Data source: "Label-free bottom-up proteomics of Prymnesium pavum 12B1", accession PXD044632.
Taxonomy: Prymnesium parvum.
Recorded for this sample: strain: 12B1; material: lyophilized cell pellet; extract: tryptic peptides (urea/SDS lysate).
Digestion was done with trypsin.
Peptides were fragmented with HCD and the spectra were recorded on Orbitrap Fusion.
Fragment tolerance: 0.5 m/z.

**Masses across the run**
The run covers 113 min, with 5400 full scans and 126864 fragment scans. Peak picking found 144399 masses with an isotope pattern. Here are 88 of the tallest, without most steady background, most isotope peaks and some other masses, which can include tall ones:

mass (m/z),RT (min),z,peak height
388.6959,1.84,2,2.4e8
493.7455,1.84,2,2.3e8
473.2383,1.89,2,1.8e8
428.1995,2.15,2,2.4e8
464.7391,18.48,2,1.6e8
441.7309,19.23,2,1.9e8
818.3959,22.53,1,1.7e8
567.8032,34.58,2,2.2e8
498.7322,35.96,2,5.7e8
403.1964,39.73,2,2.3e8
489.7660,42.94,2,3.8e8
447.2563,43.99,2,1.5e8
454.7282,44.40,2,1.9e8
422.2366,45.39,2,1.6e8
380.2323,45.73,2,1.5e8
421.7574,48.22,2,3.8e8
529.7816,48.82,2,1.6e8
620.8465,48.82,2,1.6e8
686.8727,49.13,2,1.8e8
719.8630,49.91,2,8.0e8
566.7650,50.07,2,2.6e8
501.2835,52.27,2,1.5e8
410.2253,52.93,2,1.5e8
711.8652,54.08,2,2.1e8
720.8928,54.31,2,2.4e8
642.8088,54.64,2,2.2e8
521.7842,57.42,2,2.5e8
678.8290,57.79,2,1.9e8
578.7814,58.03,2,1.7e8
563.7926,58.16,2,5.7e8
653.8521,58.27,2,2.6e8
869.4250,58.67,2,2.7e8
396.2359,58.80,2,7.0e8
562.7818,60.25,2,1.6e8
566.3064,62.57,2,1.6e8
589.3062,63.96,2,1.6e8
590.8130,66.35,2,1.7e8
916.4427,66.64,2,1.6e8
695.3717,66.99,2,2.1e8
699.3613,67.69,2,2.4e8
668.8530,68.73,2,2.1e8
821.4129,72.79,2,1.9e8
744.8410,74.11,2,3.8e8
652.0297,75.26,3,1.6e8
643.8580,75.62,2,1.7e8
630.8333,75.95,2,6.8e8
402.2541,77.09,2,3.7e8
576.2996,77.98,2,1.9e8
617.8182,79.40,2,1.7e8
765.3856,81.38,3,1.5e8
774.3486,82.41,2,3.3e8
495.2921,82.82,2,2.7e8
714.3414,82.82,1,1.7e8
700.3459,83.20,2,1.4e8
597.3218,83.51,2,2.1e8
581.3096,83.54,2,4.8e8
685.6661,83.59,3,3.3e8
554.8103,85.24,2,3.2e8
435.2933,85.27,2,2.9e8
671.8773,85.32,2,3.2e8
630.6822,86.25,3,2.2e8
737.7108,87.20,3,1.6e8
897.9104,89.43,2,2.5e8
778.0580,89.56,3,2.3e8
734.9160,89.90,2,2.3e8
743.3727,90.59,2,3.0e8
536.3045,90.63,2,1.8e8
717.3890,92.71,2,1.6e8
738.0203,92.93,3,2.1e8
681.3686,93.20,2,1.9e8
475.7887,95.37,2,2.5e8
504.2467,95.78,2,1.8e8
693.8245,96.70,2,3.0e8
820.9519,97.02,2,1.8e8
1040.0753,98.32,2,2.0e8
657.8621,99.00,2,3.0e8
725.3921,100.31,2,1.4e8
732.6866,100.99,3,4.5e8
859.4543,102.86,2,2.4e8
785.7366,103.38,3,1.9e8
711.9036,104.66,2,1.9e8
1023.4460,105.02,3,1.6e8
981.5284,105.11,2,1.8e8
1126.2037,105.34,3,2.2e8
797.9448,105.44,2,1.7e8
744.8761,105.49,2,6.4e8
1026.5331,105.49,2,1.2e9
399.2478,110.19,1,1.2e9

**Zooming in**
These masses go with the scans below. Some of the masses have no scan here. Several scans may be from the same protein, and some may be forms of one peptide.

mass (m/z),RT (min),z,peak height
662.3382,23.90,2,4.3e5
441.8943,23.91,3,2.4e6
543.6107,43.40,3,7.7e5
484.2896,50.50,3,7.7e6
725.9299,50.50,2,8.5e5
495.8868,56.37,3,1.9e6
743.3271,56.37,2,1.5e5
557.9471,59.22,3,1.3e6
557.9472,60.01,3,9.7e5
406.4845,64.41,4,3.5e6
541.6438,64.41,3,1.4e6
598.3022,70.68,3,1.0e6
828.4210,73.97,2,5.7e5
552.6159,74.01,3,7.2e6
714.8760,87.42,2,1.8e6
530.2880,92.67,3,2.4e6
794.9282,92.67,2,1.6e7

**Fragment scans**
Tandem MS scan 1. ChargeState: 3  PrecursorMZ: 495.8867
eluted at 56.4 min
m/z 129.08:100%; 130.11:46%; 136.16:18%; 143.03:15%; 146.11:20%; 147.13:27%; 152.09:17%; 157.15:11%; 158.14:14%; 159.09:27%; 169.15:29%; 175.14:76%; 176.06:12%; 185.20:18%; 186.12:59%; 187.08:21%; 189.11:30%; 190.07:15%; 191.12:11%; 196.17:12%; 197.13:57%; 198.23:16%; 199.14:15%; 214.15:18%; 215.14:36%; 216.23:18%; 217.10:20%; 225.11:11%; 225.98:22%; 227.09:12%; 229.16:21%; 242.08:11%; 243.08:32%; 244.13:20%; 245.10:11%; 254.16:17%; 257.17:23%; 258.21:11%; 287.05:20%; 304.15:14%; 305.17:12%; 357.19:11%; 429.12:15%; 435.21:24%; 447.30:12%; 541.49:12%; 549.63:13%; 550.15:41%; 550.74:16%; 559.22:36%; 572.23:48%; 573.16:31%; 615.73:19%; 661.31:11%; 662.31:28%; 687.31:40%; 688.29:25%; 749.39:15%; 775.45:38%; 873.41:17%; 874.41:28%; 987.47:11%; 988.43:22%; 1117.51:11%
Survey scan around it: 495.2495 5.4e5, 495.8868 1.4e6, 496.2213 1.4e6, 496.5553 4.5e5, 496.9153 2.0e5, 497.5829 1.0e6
Identified fragments:
m/z 175.14: y1+
m/z 304.15: y2+
m/z 435.21: y3+
m/z 572.23: y4+
m/z 687.31: y5+
m/z 873.41: y6+
m/z 987.47: y7+
m/z 559.22: y8++
m/z 129.08: b2+
m/z 257.17: b3+
m/z 157.15: y1-H2O+
m/z 158.14: y1-NH3+
m/z 229.16: a3+
m/z 159.09: W immonium
Assignment: AGQIENWDHMER
Conf.: 99%

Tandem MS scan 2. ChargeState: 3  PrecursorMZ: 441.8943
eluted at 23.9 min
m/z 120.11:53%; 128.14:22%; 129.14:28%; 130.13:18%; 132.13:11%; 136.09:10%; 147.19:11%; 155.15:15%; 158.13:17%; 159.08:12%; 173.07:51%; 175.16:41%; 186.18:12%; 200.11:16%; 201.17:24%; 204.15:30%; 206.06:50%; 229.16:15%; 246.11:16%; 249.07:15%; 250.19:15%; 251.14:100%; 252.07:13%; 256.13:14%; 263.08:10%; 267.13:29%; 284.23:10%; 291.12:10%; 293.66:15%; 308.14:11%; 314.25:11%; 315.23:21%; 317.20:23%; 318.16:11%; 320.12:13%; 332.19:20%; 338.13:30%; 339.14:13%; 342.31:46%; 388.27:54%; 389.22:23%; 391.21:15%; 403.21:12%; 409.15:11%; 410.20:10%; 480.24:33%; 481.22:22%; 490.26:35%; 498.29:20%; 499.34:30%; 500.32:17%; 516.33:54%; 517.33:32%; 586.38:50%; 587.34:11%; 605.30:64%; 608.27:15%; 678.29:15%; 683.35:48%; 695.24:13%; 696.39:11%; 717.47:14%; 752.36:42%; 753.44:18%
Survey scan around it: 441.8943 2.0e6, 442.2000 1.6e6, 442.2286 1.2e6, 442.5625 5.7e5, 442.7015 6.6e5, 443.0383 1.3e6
Identified fragments:
m/z 175.16: y1+
m/z 246.11: y2+
m/z 317.20: y3+
m/z 388.27: y4+
m/z 516.33: y5+
m/z 315.23: y6++
m/z 267.13: b2+
m/z 338.13: b3+
m/z 409.15: b4+
m/z 480.24: b5+
m/z 608.27: b6+
m/z 695.24: b7+
m/z 158.13: y1-NH3+
m/z 229.16: y2-NH3+
m/z 498.29: y5-H2O+
m/z 249.07: b2-H2O+
m/z 320.12: b3-H2O+
m/z 391.21: b4-H2O+
Assignment: EHAAAQSLQAAAR
Conf.: 99%

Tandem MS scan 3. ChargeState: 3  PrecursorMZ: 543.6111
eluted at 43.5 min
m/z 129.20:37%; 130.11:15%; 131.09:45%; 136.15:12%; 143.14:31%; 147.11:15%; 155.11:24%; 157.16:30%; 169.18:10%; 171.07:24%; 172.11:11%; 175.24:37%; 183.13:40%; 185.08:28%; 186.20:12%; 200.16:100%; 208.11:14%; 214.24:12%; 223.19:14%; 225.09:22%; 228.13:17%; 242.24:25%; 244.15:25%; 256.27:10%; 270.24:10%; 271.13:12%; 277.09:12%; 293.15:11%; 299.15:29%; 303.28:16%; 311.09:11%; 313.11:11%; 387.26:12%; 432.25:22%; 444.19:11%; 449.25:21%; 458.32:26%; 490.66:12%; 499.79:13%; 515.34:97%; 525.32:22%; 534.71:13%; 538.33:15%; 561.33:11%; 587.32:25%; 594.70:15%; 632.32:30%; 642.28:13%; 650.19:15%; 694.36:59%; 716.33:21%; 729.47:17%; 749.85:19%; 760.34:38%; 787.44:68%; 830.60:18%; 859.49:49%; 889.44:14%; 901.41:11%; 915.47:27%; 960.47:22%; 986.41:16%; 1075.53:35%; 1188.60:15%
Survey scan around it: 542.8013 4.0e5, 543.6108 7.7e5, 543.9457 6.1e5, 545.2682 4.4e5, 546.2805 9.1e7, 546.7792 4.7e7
Identified fragments:
m/z 175.24: y1+
m/z 303.28: y2+
m/z 432.25: y3+
m/z 561.33: y4+
m/z 632.32: y5+
m/z 760.34: y6+
m/z 889.44: y7+
m/z 960.47: y8+
m/z 1075.53: y9+
m/z 538.33: y9++
m/z 1188.60: y10+
m/z 594.70: y10++
m/z 694.36: y12++
m/z 242.24: b2+
m/z 313.11: b3+
m/z 534.71: b10++
m/z 225.09: b2-NH3+
m/z 214.24: a2+
m/z 157.16: y1-H2O+ or b3++
Assignment: LQAQLDAEKAEEQR
Conf.: 99%

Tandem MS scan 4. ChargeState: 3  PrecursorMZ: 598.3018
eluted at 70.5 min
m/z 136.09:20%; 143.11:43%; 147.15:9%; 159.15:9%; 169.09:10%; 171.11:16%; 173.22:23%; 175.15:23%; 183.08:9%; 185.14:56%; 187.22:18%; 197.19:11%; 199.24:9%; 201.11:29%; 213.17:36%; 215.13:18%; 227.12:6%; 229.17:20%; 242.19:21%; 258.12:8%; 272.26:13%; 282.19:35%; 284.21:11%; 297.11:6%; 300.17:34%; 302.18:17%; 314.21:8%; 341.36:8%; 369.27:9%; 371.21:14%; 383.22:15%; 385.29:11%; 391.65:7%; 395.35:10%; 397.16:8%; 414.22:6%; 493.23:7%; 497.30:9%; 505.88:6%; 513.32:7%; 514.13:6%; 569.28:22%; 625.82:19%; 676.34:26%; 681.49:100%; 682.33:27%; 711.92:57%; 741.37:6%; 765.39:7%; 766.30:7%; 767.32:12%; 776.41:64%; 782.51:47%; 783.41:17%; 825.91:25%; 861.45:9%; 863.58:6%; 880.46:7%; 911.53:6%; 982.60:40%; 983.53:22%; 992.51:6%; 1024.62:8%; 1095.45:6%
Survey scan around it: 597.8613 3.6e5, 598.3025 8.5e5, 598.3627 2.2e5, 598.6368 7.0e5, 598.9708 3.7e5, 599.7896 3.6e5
Identified fragments:
m/z 175.15: y1+
m/z 272.26: y2+
m/z 880.46: y7+
m/z 569.28: y9++
m/z 625.82: y10++
m/z 676.34: y11++
m/z 711.92: y12++
m/z 776.41: y13++
m/z 825.91: y14++
m/z 861.45: y15++
m/z 143.11: b2+
m/z 242.19: b3+
m/z 371.21: b4+
m/z 863.58: y7-NH3+
m/z 992.51: y8-NH3+
m/z 414.22: a5+
m/z 136.09: Y immonium
Assignment: AAVEATIQESYAMRPR
Conf.: 99%

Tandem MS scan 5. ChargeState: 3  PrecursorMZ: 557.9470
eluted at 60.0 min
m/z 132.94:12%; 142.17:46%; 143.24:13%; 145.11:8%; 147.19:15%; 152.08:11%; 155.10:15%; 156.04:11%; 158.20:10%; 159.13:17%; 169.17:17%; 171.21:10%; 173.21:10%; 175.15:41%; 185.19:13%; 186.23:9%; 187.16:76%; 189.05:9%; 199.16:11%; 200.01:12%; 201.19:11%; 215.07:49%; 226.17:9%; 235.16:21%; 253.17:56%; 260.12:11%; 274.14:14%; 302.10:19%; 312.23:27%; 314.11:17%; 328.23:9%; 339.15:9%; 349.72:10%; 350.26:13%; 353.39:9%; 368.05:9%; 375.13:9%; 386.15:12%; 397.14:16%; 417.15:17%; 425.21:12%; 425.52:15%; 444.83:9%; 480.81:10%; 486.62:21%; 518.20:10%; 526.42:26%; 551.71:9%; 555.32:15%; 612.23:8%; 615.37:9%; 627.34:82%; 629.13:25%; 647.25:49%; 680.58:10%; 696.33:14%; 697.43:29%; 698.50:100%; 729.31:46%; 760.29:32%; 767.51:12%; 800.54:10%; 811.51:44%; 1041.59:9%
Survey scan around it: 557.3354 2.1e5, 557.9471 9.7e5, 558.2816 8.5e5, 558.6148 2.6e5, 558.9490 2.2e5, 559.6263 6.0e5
Identified fragments:
m/z 175.15: y1+
m/z 425.21: y3+
m/z 526.42: y4+
m/z 627.34: y5+
m/z 698.50: y6+
m/z 349.72: y6++
m/z 811.51: y7+
m/z 1041.59: y9+
m/z 729.31: y13++
m/z 215.07: b2+
m/z 615.37: b12-H2O++
m/z 187.16: a2+
m/z 312.23: y2+ or b3+
Assignment: ITPGM(+15.99)DTEIATTLHR
Conf.: 99%

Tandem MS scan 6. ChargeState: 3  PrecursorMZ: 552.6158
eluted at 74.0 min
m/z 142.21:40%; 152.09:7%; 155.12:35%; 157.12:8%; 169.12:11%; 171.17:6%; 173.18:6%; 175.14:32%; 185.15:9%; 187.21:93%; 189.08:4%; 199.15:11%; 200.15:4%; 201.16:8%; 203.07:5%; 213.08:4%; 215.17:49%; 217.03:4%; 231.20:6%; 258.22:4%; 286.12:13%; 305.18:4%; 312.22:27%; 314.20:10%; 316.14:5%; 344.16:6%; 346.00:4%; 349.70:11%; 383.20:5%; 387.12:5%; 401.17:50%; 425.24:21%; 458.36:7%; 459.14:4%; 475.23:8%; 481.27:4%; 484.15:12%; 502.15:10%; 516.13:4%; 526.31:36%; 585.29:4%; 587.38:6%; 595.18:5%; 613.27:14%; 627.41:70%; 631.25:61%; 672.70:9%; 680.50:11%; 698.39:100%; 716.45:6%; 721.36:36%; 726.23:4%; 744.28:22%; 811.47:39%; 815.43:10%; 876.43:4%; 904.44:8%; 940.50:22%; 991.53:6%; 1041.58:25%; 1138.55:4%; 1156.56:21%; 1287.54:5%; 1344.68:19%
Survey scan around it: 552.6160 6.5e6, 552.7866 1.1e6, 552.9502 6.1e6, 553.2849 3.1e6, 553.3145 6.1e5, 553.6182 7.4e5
Relative to scan 5, the neutral mass is about 15.99 Da lighter. Shared peaks include scan 5's b2+, y1+, y3+, y4+, y5+, y6+, y7+ and y9+. Shifted by that mass, divided by the ion's charge: scan 5's y13++ to 721.36.
Identified fragments:
m/z 175.14: y1+
m/z 425.24: y3+
m/z 213.08: y3++
m/z 526.31: y4+
m/z 627.41: y5+
m/z 698.39: y6+
m/z 811.47: y7+
m/z 940.50: y8+
m/z 1041.58: y9+
m/z 1156.56: y10+
m/z 1287.54: y11+
m/z 721.36: y13++
m/z 481.27: y13+++
m/z 215.17: b2+
m/z 185.15: b4++
m/z 716.45: b7+
m/z 1138.55: y10-H2O+
m/z 187.21: a2+
m/z 587.38: a6+
m/z 312.22: y2+ or b3+
m/z 314.20: y5++ or y8+++
m/z 349.70: y6++ or b7-H2O++
m/z 672.70: y12++ or b13++
m/z 1344.68: y12+ or b13+
Assignment: ITPGMDTEIATTLHR
Conf.: 99%

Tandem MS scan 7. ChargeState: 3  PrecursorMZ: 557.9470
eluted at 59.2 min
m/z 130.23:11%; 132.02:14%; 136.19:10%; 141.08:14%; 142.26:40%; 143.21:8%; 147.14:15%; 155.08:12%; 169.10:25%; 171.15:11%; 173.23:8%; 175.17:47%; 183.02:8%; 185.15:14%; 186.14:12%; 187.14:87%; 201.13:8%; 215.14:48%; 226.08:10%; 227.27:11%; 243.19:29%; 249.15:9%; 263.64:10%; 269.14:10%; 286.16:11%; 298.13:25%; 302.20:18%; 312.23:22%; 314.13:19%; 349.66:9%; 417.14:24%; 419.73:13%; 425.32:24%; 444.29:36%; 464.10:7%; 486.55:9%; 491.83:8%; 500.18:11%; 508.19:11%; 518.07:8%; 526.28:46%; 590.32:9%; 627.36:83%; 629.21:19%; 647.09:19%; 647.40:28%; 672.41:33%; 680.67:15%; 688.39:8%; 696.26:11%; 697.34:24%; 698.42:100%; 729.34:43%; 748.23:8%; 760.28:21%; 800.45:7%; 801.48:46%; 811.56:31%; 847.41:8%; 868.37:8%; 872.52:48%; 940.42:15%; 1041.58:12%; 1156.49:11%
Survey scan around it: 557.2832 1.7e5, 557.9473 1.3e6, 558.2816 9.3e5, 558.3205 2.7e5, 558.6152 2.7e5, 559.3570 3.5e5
The same precursor as scan 5. Shared peaks include scan 5's y1+, y3+, y4+, y5+, y6+, y7+, y9+ and y13++.
Identified fragments:
m/z 175.17: y1+
m/z 425.32: y3+
m/z 526.28: y4+
m/z 627.36: y5+
m/z 698.42: y6+
m/z 811.56: y7+
m/z 940.42: y8+
m/z 1041.58: y9+
m/z 1156.49: y10+
m/z 729.34: y13++
m/z 215.14: b2+
m/z 187.14: a2+
m/z 312.23: y2+ or b3+
m/z 680.67: y12++ or b13++
Assignment: ITPGM(+15.99)DTEIATTLHR
Conf.: 99%

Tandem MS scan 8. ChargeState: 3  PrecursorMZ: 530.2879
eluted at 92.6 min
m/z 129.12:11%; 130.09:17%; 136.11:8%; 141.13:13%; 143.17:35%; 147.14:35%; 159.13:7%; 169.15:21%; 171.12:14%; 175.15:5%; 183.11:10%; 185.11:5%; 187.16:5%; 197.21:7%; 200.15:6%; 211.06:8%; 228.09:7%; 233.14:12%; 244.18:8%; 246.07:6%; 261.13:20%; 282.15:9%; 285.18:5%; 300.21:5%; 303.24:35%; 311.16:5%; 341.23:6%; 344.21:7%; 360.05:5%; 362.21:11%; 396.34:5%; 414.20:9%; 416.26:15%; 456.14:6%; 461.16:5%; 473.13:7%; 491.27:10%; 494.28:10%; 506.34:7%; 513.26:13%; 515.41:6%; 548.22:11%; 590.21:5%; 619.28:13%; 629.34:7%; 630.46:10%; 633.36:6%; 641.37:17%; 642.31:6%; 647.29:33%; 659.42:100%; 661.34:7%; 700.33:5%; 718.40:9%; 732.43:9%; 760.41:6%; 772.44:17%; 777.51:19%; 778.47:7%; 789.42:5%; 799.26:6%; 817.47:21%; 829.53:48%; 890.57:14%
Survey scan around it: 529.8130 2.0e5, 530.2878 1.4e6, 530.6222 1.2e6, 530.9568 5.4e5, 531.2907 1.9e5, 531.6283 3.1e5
Identified fragments:
m/z 147.14: y1+
m/z 303.24: y3+
m/z 416.26: y4+
m/z 659.42: y6+
m/z 772.44: y7+
m/z 829.53: y8+
m/z 197.21: b2+
m/z 461.16: b4+
m/z 590.21: b5+
m/z 647.29: b6+
m/z 760.41: b7+
m/z 817.47: b8+
m/z 129.12: y1-H2O+
m/z 130.09: y1-NH3+
m/z 285.18: y3-H2O+
m/z 513.26: y5-NH3+
m/z 641.37: y6-H2O+
m/z 629.34: b6-H2O+
m/z 169.15: a2+
m/z 136.11: Y immonium
m/z 642.31: y6-H2O+ isotope
Assignment: VPYTEGLGLENIGVK
Conf.: 99%

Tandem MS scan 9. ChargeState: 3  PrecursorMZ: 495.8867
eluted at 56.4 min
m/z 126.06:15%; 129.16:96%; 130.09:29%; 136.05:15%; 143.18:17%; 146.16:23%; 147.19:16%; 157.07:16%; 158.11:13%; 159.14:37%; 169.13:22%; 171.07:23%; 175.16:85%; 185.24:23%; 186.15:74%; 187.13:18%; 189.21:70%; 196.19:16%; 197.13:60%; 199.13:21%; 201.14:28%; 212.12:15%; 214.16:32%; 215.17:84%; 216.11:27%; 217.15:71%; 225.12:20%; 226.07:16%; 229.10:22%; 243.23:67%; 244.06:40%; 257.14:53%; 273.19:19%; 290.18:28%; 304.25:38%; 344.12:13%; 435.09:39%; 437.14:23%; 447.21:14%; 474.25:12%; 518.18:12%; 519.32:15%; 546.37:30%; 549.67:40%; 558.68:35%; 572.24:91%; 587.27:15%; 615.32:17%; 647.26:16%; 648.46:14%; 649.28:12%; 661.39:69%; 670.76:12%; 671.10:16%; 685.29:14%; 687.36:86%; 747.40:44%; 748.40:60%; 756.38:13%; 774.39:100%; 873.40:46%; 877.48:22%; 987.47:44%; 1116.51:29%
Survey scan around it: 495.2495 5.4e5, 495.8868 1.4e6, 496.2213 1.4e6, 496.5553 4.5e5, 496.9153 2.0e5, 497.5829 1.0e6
The same precursor as scan 1 and at about the same time. Shared peaks include scan 1's b2+, b3+, y1+, y2+, y4+, y5+, y6+ and y7+.
Identified fragments:
m/z 175.16: y1+
m/z 304.25: y2+
m/z 572.24: y4+
m/z 687.36: y5+
m/z 873.40: y6+
m/z 437.14: y6++
m/z 987.47: y7+
m/z 1116.51: y8+
m/z 558.68: y8++
m/z 615.32: y9++
m/z 129.16: b2+
m/z 257.14: b3+
m/z 157.07: y1-H2O+
m/z 647.26: b11-H2O++
m/z 229.10: a3+
m/z 159.14: W immonium
Assignment: AGQIENWDHMER
Conf.: 99%

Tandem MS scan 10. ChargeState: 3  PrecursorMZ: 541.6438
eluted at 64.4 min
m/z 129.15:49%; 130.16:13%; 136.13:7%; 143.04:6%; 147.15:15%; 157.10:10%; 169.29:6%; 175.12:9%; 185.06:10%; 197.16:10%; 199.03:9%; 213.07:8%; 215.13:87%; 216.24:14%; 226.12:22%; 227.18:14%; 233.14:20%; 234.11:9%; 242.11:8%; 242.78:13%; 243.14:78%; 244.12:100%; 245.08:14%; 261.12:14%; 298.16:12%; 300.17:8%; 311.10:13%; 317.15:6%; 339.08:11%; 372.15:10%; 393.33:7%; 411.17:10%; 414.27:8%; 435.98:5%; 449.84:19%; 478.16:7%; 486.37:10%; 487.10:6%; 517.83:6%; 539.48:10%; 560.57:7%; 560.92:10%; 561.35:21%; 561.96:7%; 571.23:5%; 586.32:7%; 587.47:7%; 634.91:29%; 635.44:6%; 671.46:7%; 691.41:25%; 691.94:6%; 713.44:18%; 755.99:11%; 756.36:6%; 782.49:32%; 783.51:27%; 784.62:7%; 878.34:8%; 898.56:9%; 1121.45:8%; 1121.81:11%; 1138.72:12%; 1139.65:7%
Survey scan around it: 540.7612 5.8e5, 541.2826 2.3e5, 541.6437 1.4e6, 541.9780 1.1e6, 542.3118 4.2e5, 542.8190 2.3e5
Identified fragments:
m/z 147.15: y1+
m/z 244.12: y2+
m/z 372.15: y3+
m/z 586.32: y5+
m/z 782.49: y7+
m/z 243.14: b2+
m/z 1138.72: b11+
m/z 129.15: y1-H2O+
m/z 215.13: a2+
m/z 226.12: y2-H2O+ or b2-NH3+
m/z 560.92: y11++ or b11-H2O++
m/z 1139.65: b11+ isotope
Assignment: IELFSGGHPVTLKPK
Conf.: 99%

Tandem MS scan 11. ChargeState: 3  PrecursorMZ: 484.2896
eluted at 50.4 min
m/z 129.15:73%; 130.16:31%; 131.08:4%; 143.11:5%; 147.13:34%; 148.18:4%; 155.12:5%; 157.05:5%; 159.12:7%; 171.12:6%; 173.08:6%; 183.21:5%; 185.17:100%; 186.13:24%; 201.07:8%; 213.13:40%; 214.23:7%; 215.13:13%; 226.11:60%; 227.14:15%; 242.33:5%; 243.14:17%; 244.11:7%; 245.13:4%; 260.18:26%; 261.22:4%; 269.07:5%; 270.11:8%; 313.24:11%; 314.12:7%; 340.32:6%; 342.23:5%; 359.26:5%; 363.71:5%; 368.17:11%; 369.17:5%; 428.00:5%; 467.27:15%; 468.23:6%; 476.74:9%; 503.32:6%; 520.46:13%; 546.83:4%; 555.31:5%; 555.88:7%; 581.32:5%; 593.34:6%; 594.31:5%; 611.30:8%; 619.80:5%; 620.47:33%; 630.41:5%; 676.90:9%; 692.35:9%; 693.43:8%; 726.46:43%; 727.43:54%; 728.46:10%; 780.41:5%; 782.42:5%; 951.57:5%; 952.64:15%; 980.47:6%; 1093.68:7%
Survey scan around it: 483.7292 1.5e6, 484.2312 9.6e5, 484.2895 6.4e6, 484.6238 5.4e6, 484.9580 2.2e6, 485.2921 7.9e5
Identified fragments:
m/z 147.13: y1+
m/z 260.18: y2+
m/z 359.26: y3+
m/z 726.46: y8+
m/z 428.00: y9++
m/z 951.57: y10+
m/z 476.74: y10++
m/z 619.80: y13++
m/z 213.13: b2+
m/z 129.15: y1-H2O+
m/z 243.14: y2-NH3+
m/z 185.17: a2+
m/z 611.30: y13-NH3++ or y13-H2O++
Assignment: VLEASPKPGGGVVLK
Conf.: 99%

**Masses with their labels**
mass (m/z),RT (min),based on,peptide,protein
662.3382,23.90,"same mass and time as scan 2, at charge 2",EHAAAQSLQAAAR,PH domain-containing protein (A0AB34JLH7)
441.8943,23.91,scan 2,EHAAAQSLQAAAR,PH domain-containing protein (A0AB34JLH7)
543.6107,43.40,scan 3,LQAQLDAEKAEEQR,Cilia- and flagella-associated protein 53 (A0AB34JZE6)
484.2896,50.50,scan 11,VLEASPKPGGGVVLK,Dihydrolipoyl dehydrogenase (A0AB34ITY1)
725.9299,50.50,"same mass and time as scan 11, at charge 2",VLEASPKPGGGVVLK,Dihydrolipoyl dehydrogenase (A0AB34ITY1)
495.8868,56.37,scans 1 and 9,AGQIENWDHMER,Actin-related protein 3 (A0AB34IYB2)
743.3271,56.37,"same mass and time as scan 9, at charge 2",AGQIENWDHMER,Actin-related protein 3 (A0AB34IYB2)
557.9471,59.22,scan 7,ITPGM(+15.99)DTEIATTLHR,Dihydrolipoyl dehydrogenase (A0AB34ITY1)
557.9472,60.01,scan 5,ITPGM(+15.99)DTEIATTLHR,Dihydrolipoyl dehydrogenase (A0AB34ITY1)
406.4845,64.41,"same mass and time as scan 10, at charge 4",IELFSGGHPVTLKPK,Isocitrate dehydrogenase (NADP(+)) (A0AB34IZW7)
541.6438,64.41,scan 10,IELFSGGHPVTLKPK,Isocitrate dehydrogenase (NADP(+)) (A0AB34IZW7)
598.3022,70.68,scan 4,AAVEATIQESYAMRPR,Isocitrate dehydrogenase (NADP(+)) (A0AB34IZW7)
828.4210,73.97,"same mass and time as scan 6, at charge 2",ITPGMDTEIATTLHR,Dihydrolipoyl dehydrogenase (A0AB34ITY1)
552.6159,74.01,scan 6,ITPGMDTEIATTLHR,Dihydrolipoyl dehydrogenase (A0AB34ITY1)
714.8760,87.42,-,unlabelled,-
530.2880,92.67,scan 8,VPYTEGLGLENIGVK,Dihydrolipoyl dehydrogenase (A0AB34ITY1)
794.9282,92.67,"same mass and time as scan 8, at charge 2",VPYTEGLGLENIGVK,Dihydrolipoyl dehydrogenase (A0AB34ITY1)

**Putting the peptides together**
- Scans 4 and 10: 2 peptides of Isocitrate dehydrogenase (NADP(+)) (AB1Y20_004663, A0AB34IZW7). These scans cover residues 212-226 and 326-341 of its 746 residues.
- Scans 5, 6, 7, 8 and 11: 3 peptides of Dihydrolipoyl dehydrogenase (AB1Y20_007235, A0AB34ITY1). These scans cover residues 248-262, 277-291 and 315-329 of its 507 residues.